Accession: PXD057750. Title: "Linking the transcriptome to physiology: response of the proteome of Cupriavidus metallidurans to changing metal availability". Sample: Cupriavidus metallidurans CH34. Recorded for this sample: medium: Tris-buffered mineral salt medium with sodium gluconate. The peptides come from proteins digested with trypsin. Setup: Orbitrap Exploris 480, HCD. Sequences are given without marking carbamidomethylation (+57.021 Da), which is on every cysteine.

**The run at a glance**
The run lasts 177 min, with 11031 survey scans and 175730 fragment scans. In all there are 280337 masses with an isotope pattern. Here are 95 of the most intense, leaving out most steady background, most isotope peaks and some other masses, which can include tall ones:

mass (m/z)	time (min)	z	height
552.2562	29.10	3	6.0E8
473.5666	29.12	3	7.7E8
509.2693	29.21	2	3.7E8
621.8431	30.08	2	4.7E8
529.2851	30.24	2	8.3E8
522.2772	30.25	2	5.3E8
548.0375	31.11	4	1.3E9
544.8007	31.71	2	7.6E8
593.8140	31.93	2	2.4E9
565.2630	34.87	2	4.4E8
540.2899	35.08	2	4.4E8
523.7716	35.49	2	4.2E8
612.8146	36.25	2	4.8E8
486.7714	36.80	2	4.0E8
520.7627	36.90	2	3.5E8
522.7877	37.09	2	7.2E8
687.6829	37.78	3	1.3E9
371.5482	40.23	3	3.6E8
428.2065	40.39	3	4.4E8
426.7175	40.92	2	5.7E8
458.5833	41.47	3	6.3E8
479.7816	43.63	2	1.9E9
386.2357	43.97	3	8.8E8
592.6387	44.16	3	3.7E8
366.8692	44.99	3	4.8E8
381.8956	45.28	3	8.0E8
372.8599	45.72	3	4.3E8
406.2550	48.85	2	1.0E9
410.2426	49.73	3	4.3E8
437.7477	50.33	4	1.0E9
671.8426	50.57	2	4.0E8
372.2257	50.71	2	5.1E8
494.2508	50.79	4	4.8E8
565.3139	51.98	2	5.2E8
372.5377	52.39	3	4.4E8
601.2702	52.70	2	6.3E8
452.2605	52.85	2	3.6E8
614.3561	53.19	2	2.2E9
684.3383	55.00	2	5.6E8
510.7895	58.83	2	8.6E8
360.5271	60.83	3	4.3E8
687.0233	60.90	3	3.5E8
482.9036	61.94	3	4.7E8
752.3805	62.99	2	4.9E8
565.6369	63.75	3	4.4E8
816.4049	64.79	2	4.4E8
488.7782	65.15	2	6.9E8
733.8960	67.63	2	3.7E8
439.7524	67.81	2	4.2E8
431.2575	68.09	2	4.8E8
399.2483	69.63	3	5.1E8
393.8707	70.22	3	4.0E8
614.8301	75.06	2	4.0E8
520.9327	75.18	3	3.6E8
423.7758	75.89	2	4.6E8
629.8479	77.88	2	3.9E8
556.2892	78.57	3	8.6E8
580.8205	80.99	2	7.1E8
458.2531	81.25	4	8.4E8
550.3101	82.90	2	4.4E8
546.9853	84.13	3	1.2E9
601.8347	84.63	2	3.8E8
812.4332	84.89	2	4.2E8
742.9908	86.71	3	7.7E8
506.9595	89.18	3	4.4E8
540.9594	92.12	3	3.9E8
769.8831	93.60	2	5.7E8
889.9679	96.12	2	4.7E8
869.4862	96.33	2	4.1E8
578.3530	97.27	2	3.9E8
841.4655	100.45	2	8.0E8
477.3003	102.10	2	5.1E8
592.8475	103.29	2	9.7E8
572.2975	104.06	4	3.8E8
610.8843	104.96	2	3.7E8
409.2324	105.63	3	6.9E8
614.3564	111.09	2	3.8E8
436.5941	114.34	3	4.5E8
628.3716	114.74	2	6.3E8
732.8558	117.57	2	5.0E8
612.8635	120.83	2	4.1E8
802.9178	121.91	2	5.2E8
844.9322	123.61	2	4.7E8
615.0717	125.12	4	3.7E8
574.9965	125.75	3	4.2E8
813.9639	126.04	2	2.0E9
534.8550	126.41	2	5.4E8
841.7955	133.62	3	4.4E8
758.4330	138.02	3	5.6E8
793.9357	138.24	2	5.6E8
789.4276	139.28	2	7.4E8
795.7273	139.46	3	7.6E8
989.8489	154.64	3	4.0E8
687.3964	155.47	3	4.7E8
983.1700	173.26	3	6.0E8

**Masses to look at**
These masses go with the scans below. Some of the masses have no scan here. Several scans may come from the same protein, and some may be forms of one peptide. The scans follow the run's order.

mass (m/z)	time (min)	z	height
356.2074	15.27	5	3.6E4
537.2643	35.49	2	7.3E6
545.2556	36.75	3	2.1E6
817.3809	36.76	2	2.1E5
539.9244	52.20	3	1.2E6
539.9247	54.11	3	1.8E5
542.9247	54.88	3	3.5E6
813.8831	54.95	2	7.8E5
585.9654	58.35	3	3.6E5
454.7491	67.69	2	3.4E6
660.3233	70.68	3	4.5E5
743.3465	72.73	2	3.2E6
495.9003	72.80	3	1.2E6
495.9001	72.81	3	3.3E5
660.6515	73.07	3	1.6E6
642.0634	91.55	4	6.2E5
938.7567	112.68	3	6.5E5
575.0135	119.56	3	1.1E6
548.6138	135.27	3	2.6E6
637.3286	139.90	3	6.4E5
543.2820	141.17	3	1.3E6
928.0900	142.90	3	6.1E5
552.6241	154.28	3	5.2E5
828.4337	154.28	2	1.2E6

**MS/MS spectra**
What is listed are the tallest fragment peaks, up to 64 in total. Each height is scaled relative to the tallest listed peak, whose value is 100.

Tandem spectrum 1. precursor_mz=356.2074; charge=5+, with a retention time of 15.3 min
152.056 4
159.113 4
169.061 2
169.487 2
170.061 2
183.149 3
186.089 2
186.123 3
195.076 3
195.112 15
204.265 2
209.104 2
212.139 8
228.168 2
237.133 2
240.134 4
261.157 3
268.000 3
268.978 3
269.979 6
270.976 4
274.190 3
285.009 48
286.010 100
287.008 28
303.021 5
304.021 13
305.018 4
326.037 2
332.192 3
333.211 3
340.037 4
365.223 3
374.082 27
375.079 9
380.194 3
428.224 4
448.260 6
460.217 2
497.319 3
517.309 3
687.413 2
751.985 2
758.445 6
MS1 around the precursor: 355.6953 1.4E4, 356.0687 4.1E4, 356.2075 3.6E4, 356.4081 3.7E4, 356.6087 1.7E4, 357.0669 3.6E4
Peak labels: nothing assigned
Putative peptide: unassigned

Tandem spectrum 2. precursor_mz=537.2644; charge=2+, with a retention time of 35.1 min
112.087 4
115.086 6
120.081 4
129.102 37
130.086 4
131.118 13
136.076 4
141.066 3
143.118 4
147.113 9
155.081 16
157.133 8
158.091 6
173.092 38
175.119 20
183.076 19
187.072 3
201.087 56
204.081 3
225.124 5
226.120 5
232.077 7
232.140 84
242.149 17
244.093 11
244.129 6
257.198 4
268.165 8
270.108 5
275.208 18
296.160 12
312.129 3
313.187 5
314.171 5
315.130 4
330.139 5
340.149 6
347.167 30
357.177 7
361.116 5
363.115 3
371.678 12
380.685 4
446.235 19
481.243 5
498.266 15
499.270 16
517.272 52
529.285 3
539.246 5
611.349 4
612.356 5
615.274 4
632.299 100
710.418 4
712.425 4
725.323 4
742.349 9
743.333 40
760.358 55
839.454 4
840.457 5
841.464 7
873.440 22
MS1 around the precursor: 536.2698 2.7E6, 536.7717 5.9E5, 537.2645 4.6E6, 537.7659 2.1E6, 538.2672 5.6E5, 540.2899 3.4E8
Peak labels:
- 632.299: y6
- 232.140: y2
- 201.087: b2
- 760.358: y7
- 517.272: y5
- 743.333: y7-17
- 173.092: a2
- 347.167: y3
- 873.440: y8
- 175.119: y1
- 446.235: y4
- 183.076: b2-18
- 242.149: int. LQ
- 296.160: b3-18
- 371.678: y7-18^2
- 244.093: int. QD
- 742.349: y7-18
- 357.177: int. LQD
- 158.091: y1-17
- 313.187: int. ALQ
- 330.139: y3-17
- 314.171: b3
- 539.246: b5-18
- 112.087: imm(R-17)
- 615.274: y6-17
- 315.130: int. QDA
- 380.685: y7^2
- 187.072: int. DA
Putative peptide: EALQDAVDGR
Est. probability: 99%
Source protein: Co-chaperone protein HscB homolog (hscB, Q1LPL2)
Further peaks fit a co-eluting peptide: ACEVIPPER (2+), giving b3 361.116, y4 498.266, y5 611.349, y6 710.418

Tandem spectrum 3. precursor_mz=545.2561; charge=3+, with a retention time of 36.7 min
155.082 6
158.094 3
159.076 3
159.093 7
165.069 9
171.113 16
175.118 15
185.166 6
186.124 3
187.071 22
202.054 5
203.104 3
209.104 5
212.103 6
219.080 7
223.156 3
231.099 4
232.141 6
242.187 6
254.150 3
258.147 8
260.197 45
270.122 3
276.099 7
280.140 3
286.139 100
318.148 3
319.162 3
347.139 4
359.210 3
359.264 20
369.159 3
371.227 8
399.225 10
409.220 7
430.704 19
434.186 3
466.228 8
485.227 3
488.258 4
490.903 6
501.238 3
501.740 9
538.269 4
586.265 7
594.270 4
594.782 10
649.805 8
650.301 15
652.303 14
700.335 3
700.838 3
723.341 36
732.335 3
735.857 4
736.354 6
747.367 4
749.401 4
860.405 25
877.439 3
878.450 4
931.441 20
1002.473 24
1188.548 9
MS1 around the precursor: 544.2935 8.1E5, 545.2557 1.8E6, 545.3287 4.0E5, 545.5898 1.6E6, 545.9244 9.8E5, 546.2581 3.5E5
Peak labels:
- 723.341: y6
- 860.405: y7
- 1002.473: y9
- 931.441: y8
- 430.704: y7^2
- 171.113: b2
- 175.118: y1
- 650.301: y11-17^2
- 652.303: y5
- 594.782: y10^2
- 501.740: y9^2
- 1188.548: y10
- 466.228: y8^2
- 649.805: y11-18^2
- 409.220: y3
- 276.099: int. M(+15.99)Q
- 159.093: imm(W)
- 586.265: y10-17^2
- 219.080: int. AM(+15.99)
- 209.104: int. AH
- 538.269: y4
- 347.139: int. AM(+15.99)Q
- 158.094: y1-17
- 318.148: b3
- 732.335: y12^2
- 280.140: int. AAH
- 254.150: b3-64
Putative peptide: VAM(+15.99)QWAAHANEAYR
Est. probability: 99%
Source protein: Co-chaperone protein HscB homolog (hscB, Q1LPL2)

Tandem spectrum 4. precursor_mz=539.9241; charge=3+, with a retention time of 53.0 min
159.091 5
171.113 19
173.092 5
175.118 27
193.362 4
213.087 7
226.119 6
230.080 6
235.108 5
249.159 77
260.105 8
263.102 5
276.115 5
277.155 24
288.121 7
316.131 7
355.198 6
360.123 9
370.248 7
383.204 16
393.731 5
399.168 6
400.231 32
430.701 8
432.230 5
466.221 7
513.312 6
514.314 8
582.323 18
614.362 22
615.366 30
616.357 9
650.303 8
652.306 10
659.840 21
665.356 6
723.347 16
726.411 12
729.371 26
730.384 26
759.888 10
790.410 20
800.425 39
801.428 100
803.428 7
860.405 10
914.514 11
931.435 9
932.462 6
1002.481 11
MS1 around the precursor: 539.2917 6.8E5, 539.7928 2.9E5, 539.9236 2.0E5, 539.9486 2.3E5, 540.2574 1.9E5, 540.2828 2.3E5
Relative to scan 3, the neutral mass is about 16.00 Da lighter. The peaks in common include scan 3's y1, y5, y6, y7, y7^2, y8, y8^2 and y9.
Peak labels:
- 175.118: y1
- 171.113: b2
- 723.347: y6
- 1002.481: y9
- 860.405: y7
- 652.306: y5
- 931.435: y8
- 430.701: y7^2
- 650.303: y11-17^2
- 466.221: y8^2
- 159.091: imm(W)
Putative peptide: VAMQWAAHANEAYR
Est. probability: 99%
Source protein: Co-chaperone protein HscB homolog (hscB, Q1LPL2)
Further peaks fit a co-eluting peptide: YLADTIPGAR (2+), giving b2 277.155, y4 400.231, y5 513.312, y6 614.362, y8 800.425

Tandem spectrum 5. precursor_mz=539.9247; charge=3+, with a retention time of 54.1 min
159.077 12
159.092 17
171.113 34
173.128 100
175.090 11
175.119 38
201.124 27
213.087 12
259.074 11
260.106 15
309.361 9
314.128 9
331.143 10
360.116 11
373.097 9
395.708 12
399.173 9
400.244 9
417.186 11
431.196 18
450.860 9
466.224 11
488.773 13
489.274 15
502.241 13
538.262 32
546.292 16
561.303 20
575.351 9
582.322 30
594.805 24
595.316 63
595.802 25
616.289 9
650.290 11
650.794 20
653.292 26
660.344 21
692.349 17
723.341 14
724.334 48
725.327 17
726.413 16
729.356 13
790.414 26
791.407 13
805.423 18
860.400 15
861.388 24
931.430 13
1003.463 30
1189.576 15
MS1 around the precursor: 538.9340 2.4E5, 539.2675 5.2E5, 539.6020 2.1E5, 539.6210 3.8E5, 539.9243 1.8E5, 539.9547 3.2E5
Same precursor as scan 4. The peaks in common include scan 4's b2, y1, y6, y7, y8 and y8^2.
Peak labels:
- 724.334: y12^2
- 175.119: y1
- 171.113: b2
- 538.262: y4
- 159.092: imm(W)
- 860.400: y7
- 723.341: y6
- 931.430: y8
- 466.224: y8^2
- 650.290: y11-17^2
- 331.143: int. AMQ
- 616.289: b5
Putative peptide: VAMQWAAHANEAYR
Est. probability: 99%
Source protein: Co-chaperone protein HscB homolog (hscB, Q1LPL2)

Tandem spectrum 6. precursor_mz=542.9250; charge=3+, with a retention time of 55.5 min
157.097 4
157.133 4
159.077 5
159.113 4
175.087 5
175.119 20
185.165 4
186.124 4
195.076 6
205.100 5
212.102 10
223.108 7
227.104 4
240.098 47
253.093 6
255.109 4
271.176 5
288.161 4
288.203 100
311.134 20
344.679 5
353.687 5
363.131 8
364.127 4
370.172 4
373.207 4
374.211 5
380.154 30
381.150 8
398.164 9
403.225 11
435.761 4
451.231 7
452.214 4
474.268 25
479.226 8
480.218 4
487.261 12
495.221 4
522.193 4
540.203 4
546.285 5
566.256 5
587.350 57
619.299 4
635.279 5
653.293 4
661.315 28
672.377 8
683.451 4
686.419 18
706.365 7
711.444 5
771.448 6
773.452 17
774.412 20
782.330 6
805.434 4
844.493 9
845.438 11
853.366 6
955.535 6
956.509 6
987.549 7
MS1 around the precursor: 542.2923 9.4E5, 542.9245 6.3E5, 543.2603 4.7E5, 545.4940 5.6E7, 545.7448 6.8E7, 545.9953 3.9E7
Peak labels:
- 661.315: y5
- 774.412: y6
- 845.438: y7
- 479.226: y8-17^2
- 782.330: b7
- 853.366: b8
- 566.256: b5
- 546.285: y4
- 635.279: b6-18
- 653.293: b6
- 495.221: b4
- 619.299: b11^2
Putative peptide: IEHDASEAIDRLEE
Est. probability: 99%
Source protein: Co-chaperone protein HscB homolog (hscB, Q1LPL2)

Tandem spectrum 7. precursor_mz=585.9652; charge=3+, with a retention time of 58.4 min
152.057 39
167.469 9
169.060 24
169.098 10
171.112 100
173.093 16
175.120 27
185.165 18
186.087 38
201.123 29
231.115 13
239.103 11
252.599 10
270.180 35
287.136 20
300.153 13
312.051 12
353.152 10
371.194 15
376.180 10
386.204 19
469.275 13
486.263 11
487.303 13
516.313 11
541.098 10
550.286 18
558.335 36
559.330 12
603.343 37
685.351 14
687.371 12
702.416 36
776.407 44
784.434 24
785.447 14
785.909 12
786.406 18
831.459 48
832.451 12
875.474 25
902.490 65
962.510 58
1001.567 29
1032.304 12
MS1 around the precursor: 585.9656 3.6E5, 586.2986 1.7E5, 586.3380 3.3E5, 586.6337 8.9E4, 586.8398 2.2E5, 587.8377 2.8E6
Peak labels:
- 962.510: y10
- 776.407: y8
- 186.087: b2
- 558.335: y6
- 175.120: y1
- 875.474: y9
- 169.060: b2-17
- 287.136: b3
- 550.286: y11^2
- 786.406: y16^2 13C
- 371.194: int. EIGA
- 300.153: int. EIG
- 487.303: y5
- 785.909: y16^2
Putative peptide: GQTEIGAHSVSMAAAAVR
Est. probability: 99%
Source protein: Glutamyl-tRNA reductase (hemA, Q1LIF4)

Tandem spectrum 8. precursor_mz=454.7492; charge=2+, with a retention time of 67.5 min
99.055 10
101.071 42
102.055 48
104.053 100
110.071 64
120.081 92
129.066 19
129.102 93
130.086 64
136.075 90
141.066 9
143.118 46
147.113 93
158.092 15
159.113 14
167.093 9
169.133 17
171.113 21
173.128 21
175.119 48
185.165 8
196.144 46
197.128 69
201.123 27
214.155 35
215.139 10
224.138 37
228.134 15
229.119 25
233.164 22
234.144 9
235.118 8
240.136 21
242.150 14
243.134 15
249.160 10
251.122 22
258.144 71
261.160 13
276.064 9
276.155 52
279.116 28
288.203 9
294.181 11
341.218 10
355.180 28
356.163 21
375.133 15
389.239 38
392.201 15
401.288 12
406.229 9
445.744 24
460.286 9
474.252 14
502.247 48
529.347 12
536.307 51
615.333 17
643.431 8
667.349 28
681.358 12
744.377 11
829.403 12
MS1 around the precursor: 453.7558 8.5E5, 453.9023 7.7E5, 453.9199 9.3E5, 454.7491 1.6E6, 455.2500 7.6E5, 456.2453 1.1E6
Peak labels:
- 104.053: imm(M)
- 129.102: y1-18
- 147.113: y1
- 120.081: imm(F)
- 258.144: y2-18
- 130.086: y1-17
- 276.155: y2
- 536.307: y4
- 502.247: b4-18
- 102.055: imm(E)
- 101.071: a1
- 389.239: y3
- 224.138: b2-18
- 214.155: a2
- 355.180: b3-18
- 667.349: y5
- 279.116: int. MF
- 445.744: precursor-18^2
- 233.164: int. FI-28
- 251.122: int. MF-28
- 356.163: b3-17
- 615.333: b5-18
- 243.134: int. IE
- 392.201: int. LMF
- 242.150: b2
- 261.160: int. FI
- 744.377: b6-18
- 215.139: int. IE-28
Putative peptide: QLMFIEK
Est. probability: 99%
Source protein: Co-chaperone protein HscB homolog (hscB, Q1LPL2)

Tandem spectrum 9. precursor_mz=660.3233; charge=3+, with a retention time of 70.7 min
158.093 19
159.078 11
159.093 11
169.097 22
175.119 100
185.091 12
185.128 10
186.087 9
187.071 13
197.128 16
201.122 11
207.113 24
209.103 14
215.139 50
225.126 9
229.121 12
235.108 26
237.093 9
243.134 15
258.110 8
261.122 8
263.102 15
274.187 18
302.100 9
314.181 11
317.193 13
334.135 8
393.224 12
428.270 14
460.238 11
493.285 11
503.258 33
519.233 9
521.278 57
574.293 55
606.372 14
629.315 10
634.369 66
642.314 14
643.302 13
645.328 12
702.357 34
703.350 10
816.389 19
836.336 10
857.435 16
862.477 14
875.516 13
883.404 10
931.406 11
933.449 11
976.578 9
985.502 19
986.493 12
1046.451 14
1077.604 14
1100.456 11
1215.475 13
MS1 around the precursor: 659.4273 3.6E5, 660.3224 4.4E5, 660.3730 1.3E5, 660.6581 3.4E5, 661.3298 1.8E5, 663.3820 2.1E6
Peak labels:
- 175.119: y1
- 634.369: b7
- 521.278: b6
- 574.293: y6
- 702.357: y8
- 503.258: y5
- 816.389: y9
- 158.093: y1-17
- 1046.451: y11
- 862.477: b9
- 606.372: a7
- 209.103: b2
- 317.193: y3
- 1215.475: y13-17
- 187.071: int. DA
- 393.224: b4
- 645.328: y7
- 931.406: y10
- 159.078: int. DA-28
- 1100.456: y12-17
- 493.285: a6
- 703.350: b15^2
- 185.128: int. AL
- 302.100: int. DAD
- 258.110: int. AGE
Putative peptide: HAALGALLDADDNGAAGEAAR
Est. probability: 99%
Source protein: Co-chaperone protein HscB homolog (hscB, Q1LPL2)

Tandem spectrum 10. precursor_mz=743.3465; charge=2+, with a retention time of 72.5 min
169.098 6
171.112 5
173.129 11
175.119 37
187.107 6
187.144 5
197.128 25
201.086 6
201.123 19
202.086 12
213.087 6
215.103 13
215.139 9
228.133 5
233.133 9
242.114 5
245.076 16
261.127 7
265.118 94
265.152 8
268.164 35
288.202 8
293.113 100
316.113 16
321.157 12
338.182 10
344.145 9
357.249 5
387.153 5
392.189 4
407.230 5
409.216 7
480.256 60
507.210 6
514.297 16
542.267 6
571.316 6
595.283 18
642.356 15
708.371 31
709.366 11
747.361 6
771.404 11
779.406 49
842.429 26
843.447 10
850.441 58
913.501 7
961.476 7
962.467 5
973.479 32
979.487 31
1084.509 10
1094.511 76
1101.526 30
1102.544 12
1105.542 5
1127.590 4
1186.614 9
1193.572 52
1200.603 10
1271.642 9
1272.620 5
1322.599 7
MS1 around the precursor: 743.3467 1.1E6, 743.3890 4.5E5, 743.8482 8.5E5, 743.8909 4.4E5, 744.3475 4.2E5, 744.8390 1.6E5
Peak labels:
- 293.113: b2
- 265.118: a2
- 1094.511: y10
- 480.256: y4
- 850.441: y8
- 1193.572: y11
- 779.406: y7
- 175.119: y1
- 708.371: y6
- 979.487: y9
- 595.283: y5
- 316.113: int. DEA
- 245.076: int. DE
- 215.103: int. VD
- 321.157: y2-17
- 338.182: y2
- 344.145: int. EVD
- 961.476: y9-18
- 409.216: y3
- 201.086: int. EA
- 187.107: int. VD-28
- 507.210: b4
- 387.153: int. DEAA
- 962.467: y9-17
Putative peptide: YEVDEAALDAAYR
Est. probability: 99%
Source protein: Co-chaperone protein HscB homolog (hscB, Q1LPL2)
Further peaks fit a co-eluting peptide: LTAVQMAEQPELR (2+), giving b2 215.139, y2 288.202, y4 514.297, y5 642.356, y6 771.404, y8 973.479, y10 1200.603, y11 1271.642

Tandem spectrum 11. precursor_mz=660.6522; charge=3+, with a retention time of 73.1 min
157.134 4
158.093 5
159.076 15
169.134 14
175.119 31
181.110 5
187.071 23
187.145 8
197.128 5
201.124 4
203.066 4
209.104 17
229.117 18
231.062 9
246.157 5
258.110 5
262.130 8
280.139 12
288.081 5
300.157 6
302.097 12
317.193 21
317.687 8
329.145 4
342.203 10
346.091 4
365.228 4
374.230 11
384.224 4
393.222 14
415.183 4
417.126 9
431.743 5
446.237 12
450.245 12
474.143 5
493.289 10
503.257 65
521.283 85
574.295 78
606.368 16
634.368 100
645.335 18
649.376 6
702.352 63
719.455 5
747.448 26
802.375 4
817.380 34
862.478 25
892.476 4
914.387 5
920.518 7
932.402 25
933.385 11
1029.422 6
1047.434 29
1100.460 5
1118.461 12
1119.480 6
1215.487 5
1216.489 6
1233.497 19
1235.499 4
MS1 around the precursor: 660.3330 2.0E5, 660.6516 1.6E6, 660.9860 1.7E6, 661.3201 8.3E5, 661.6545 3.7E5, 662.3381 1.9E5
Compared with scan 9, the neutral mass is about 0.99 Da heavier. The peaks in common include scan 9's b7, b9, y1, y3, y5, y6, y7 and y8. Shifted by that mass: that scan's y9 to 817.380, y10 to 932.402, y11 to 1047.434.
Peak labels:
- 634.368: b7
- 521.283: b6
- 574.295: y6
- 503.257: y5
- 702.352: y8
- 817.380: y9
- 175.119: y1
- 1047.434: y11
- 747.448: b8
- 862.478: b9
- 932.402: y10
- 187.071: int. DA
- 317.193: y3
- 1233.497: y13
- 645.335: y7
- 229.117: int. LD
- 209.104: b2
- 606.368: a7
- 159.076: int. DA-28
- 393.222: b4
- 1118.461: y12
- 446.237: y4
- 280.139: b3
- 302.097: int. DAD
- 450.245: b5
- 374.230: b8^2
- 493.289: a6
- 342.203: int. LLD
- 417.126: int. DADD
- 231.062: int. DD
- 262.130: b3-18
- 317.687: b7^2
- 300.157: int. LDA
- 1029.422: y11-18
- 1216.489: y13-18 13C
- 158.093: y1-17
- 288.081: int. DN(+0.98)G
- 914.387: y10-18
- 1215.487: y13-18
- 258.110: int. AGE
- 719.455: a8
- 1100.460: y12-18
- 246.157: y2
- 431.743: b9^2
- 181.110: a2
- 203.066: int. DD-28
- 201.124: int. LD-28
- 329.145: int. AAGE
- 415.183: int. LDAD
- 365.228: b8-18^2
- 346.091: int. DDN(+0.98)
Putative peptide: HAALGALLDADDN(+0.98)GAAGEAAR
Est. probability: 99%
Source protein: Co-chaperone protein HscB homolog (hscB, Q1LPL2)

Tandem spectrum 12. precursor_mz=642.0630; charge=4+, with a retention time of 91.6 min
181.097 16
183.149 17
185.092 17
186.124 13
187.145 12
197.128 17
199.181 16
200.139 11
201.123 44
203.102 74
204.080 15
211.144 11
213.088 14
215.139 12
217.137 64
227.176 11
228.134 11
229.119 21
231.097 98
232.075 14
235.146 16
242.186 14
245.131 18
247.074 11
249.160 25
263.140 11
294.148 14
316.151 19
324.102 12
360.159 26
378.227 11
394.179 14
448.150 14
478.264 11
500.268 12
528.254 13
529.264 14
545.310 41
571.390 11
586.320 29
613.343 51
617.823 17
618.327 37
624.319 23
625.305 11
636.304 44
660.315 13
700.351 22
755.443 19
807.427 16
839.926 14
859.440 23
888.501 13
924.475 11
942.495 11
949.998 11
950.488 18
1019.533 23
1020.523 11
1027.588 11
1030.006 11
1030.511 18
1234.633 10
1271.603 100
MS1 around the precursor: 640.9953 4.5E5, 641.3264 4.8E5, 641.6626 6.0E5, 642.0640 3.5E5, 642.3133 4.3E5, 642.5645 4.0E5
Peak labels:
- 1271.603: y11
- 231.097: b2
- 203.102: a2
- 636.304: y11^2
- 859.440: y7
- 700.351: y12^2
- 316.151: int. TDV
- 1030.511: y18^2 13C
- 448.150: int. CATD
- 213.088: b2-18
- 186.124: y3-18^2
- 949.998: y17^2
- 1030.006: y18^2
Putative peptide: TEIYCATDVLKPGEEGFEHTLR
Est. probability: 90%
Source protein: Glutamyl-tRNA reductase (hemA, Q1LIF4)

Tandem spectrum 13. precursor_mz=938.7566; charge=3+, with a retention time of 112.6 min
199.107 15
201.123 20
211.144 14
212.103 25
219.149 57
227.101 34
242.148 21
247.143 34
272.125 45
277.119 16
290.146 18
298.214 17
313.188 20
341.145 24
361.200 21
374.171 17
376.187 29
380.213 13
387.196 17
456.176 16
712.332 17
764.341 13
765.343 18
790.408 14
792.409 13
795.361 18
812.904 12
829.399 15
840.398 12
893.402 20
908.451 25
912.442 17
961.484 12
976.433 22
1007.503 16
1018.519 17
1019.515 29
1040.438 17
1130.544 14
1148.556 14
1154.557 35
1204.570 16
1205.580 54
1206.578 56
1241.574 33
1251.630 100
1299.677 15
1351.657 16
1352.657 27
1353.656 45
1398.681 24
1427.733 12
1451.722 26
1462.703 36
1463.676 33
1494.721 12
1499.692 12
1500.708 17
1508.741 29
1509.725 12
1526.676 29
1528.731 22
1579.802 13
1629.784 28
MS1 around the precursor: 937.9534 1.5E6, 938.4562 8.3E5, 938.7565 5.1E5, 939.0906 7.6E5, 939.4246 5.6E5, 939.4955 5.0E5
Peak labels:
- 272.125: b3
- 1526.676: y11
- 976.433: y7-64
- 361.200: y2
- 893.402: y6
- 765.343: y5
- 374.171: y5-18^2
- 1040.438: y7
- 829.399: y6-64
Putative peptide: GVDIQAESNTAMAPEFLM(+15.99)QQM(+15.99)EWR
Est. probability: 90%
Source protein: Co-chaperone protein HscB homolog (hscB, Q1LPL2)

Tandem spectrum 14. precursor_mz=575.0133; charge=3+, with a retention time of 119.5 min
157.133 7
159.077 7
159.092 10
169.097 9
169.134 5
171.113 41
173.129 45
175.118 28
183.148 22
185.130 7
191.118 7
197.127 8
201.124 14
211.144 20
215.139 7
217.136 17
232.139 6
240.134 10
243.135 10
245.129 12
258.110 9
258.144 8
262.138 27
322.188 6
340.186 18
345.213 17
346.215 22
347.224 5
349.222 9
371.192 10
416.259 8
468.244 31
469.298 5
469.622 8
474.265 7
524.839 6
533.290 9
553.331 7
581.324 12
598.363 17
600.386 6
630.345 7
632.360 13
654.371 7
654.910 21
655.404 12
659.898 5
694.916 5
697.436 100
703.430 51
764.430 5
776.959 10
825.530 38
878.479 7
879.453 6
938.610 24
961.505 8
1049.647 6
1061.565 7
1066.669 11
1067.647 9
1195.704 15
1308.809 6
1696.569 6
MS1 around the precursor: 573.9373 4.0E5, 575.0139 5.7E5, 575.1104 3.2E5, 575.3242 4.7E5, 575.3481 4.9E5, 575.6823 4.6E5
Peak labels:
- 697.436: y7
- 703.430: y13^2
- 171.113: b2
- 825.530: y8
- 468.244: int. PLEQ
- 175.118: y1
- 938.610: y9
- 183.148: int. PL-28
- 654.910: y12^2
- 211.144: int. PL
- 340.186: int. PLE
- 598.363: y11^2
- 1195.704: y11
- 581.324: int. PLEQI
- 245.129: int. FP
- 1066.669: y10
- 371.192: int. LEQ
- 776.959: y14^2
- 243.135: int. LE
- 258.110: int. EQ
- 349.222: y7^2
- 169.097: int. PA
- 416.259: y4
- 215.139: int. LE-28
- 553.331: b10-18^2
- 185.130: int. AL
- 157.133: int. AL-28
- 1308.809: y12
- 600.386: y6
- 1049.647: y10-17
- 694.916: y13-17^2
Putative peptide: VAFPLEQIKPALGALR
Est. probability: 99%
Source protein: Glutamyl-tRNA reductase (hemA, Q1LIF4)

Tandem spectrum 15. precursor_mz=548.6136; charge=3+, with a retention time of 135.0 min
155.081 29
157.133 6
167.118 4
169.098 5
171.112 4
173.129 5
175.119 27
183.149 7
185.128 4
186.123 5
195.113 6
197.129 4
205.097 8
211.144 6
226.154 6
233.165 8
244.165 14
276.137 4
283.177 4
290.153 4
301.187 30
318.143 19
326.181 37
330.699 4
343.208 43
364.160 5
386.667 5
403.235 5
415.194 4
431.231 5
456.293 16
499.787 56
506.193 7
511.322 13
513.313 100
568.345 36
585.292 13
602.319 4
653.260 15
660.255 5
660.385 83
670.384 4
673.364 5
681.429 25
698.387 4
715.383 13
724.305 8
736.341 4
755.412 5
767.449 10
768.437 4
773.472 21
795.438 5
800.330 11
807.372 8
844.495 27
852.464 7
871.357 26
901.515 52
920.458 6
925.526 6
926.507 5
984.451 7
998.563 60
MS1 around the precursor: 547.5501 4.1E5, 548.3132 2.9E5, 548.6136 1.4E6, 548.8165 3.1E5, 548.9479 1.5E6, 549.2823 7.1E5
Peak labels:
- 513.313: y5
- 660.385: y6
- 343.208: y3
- 326.181: y3-17
- 175.119: y1
- 844.495: y8
- 871.357: b7
- 773.472: y7
- 456.293: y4
- 653.260: b5
- 800.330: b6
- 205.097: int. FG
- 807.372: b7-64
- 984.451: b8
- 183.149: int. LP-28
- 506.193: b4
- 157.133: int. AL-28
- 211.144: int. LP
- 169.098: int. PA
- 276.137: b2
- 330.699: y6^2
- 171.112: int. GL
- 185.128: int. AL
Putative peptide: M(+15.99)KDDFFALFGLPAR
Est. probability: 99%
Source protein: Co-chaperone protein HscB homolog (hscB, Q1LPL2)

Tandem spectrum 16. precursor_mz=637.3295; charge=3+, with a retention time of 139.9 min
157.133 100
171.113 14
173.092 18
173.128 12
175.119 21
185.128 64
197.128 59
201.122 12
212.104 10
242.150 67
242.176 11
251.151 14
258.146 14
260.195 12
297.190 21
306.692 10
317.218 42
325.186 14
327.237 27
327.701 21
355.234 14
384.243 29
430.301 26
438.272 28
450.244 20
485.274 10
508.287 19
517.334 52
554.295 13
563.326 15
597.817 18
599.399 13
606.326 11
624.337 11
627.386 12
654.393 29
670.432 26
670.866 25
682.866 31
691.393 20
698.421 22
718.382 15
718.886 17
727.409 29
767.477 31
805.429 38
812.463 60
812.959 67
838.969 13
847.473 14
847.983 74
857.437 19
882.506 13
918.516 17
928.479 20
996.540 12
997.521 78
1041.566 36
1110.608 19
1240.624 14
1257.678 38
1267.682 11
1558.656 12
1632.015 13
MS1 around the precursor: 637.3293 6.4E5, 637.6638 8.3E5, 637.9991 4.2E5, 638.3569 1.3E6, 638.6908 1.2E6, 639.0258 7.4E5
Peak labels:
- 805.429: y6
- 175.119: y1
- 450.244: y3
- 691.393: y5
- 173.092: b2
- 918.516: y7
- 563.326: y4
- 212.104: b3-18
Putative peptide: TAGEAGALGTYLNQLFQR
Est. probability: 90%
Source protein: Glutamyl-tRNA reductase (hemA, Q1LIF4)

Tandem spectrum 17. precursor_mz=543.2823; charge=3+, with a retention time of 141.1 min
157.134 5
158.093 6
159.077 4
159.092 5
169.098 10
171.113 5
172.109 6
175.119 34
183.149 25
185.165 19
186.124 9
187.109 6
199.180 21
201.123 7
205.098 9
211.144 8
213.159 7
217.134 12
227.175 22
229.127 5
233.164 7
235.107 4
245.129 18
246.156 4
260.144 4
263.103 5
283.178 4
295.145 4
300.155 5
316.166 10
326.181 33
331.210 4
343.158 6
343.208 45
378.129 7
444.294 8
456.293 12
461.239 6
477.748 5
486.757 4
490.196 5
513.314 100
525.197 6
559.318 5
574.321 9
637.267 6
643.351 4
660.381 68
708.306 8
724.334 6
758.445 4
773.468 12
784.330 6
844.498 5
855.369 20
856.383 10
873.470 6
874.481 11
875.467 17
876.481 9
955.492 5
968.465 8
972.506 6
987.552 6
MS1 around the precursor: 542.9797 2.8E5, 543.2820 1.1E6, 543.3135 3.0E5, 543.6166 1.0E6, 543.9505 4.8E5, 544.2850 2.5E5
Compared with scan 15, this peptide measures about 15.99 Da lighter. Shared peaks include that scan's y1, y3, y4, y5, y6, y7 and y8. Moved by the same mass: scan 15's b2 to 260.144, b4 to 490.196, b5 to 637.267, b6 to 784.330, b7 to 855.369.
Peak labels:
- 513.314: y5
- 660.381: y6
- 343.208: y3
- 175.119: y1
- 326.181: y3-17
- 183.149: int. LP-28
- 855.369: b7
- 773.468: y7
- 456.293: y4
- 169.098: int. PA
- 205.098: int. FG
- 211.144: int. LP
- 968.465: b8
- 378.129: int. DDF
- 172.109: y3^2
- 637.267: b5
- 525.197: int. DDFF
- 784.330: b6
- 158.093: y1-17
- 171.113: int. GL
- 229.127: y2-17
- 490.196: b4
- 844.498: y8
- 263.103: int. DF
- 235.107: int. DF-28
- 295.145: int. FF
- 246.156: y2
- 260.144: b2
- 643.351: y6-17
Putative peptide: MKDDFFALFGLPAR
Est. probability: 99%
Source protein: Co-chaperone protein HscB homolog (hscB, Q1LPL2)
Further peaks fit a co-eluting peptide: LIIPFAPGGTTDIVGR (3+), giving b2 227.175, y3 331.210, y4 444.294, y5 559.318, y10 972.506

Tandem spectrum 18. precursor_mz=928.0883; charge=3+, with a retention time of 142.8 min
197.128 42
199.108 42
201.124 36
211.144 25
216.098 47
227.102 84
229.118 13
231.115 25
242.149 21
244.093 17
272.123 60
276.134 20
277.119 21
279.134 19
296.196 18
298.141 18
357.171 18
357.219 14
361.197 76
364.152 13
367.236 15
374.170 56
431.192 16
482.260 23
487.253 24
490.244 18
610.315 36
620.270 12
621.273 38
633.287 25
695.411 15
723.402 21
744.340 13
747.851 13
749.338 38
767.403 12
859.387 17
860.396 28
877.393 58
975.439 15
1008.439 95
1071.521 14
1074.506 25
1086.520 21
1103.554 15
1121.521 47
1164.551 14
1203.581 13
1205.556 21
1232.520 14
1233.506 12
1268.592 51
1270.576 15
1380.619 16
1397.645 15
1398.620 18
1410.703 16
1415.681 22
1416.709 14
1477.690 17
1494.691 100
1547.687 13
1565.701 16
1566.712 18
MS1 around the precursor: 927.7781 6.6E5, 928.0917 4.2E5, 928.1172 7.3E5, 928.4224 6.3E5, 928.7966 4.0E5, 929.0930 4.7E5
Compared with scan 13, this peptide measures about 32.00 Da lighter. Recurring here: scan 13's b3 and y2. Shifted by that mass: that scan's y7 to 1008.439, y11 to 1494.691.
Peak labels:
- 1494.691: y11
- 1008.439: y7
- 227.102: int. PE
- 361.197: y2
- 272.123: b3
- 877.393: y6
- 374.170: int. PEF
- 1268.592: y9
- 216.098: int. NT
- 1121.521: y8
- 199.108: int. PE-28
- 621.273: y4
- 749.338: y5
- 201.124: int. DI-28
- 487.253: int. PEFL
- 277.119: int. EF
- 1086.520: b11
- 242.149: int. IQ
- 490.244: y3
- 298.141: int. APE
- 1566.712: y12 13C
- 859.387: y6-18
- 1380.619: y10-17
- 1565.701: y12
- 1270.576: b13-18
- 1397.645: y10
- 229.118: int. DI
- 747.851: y11^2
- 1547.687: y12-18
Putative peptide: GVDIQAESNTAMAPEFLMQQMEWR
Est. probability: 99%
Source protein: Co-chaperone protein HscB homolog (hscB, Q1LPL2)

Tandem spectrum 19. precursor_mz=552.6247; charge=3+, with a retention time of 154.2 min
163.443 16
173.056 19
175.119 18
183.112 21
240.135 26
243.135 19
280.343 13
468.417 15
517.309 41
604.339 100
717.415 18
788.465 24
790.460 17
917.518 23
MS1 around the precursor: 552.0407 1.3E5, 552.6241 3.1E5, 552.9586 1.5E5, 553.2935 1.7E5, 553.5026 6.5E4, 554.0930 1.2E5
Peak labels:
- 604.339: y6
- 517.309: y5
- 240.135: int. PAA
- 788.465: y8
- 917.518: y9
- 243.135: int. LE
- 173.056: b2
- 175.119: y1
- 717.415: y7
Putative peptide: GDDPAAVLEALSGALTR
Est. probability: 90%
Source protein: Glutamyl-tRNA reductase (hemA, Q1LIF4)

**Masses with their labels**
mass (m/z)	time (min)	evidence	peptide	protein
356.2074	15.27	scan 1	unlabelled	-
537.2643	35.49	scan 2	EALQDAVDGR	hscB
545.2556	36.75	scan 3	VAM(+15.99)QWAAHANEAYR	hscB
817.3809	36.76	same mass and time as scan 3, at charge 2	VAM(+15.99)QWAAHANEAYR	hscB
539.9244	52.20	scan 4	VAMQWAAHANEAYR	hscB
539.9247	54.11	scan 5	VAMQWAAHANEAYR	hscB
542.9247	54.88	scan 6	IEHDASEAIDRLEE	hscB
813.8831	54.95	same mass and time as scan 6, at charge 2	IEHDASEAIDRLEE	hscB
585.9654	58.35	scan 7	GQTEIGAHSVSMAAAAVR	hemA
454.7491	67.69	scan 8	QLMFIEK	hscB
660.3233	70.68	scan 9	HAALGALLDADDNGAAGEAAR	hscB
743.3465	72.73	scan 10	YEVDEAALDAAYR	hscB
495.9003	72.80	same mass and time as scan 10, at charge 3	YEVDEAALDAAYR	hscB
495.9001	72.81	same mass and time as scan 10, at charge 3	YEVDEAALDAAYR	hscB
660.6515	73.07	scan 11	HAALGALLDADDN(+0.98)GAAGEAAR	hscB
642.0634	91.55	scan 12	TEIYCATDVLKPGEEGFEHTLR	hemA
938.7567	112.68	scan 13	GVDIQAESNTAMAPEFLM(+15.99)QQM(+15.99)EWR	hscB
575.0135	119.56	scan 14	VAFPLEQIKPALGALR	hemA
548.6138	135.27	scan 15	M(+15.99)KDDFFALFGLPAR	hscB
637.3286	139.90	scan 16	TAGEAGALGTYLNQLFQR	hemA
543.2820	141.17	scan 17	MKDDFFALFGLPAR	hscB
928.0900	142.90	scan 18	GVDIQAESNTAMAPEFLMQQMEWR	hscB
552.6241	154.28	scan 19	GDDPAAVLEALSGALTR	hemA
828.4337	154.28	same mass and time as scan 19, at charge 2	GDDPAAVLEALSGALTR	hemA

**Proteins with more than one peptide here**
- Scans 2, 3, 4, 5, 6, 8, 9, 10, 11, 13, 15, 17 and 18: 8 peptides of Co-chaperone protein HscB homolog (hscB, Q1LPL2). These scans cover residues 1-27, 48-61, 78-111 and 131-172 of its 172 residues.
- Scans 7, 12, 14, 16 and 19: 5 peptides of Glutamyl-tRNA reductase (hemA, Q1LIF4). These scans cover residues 21-36, 56-77, 133-150, 160-177 and 381-397 of its 434 residues.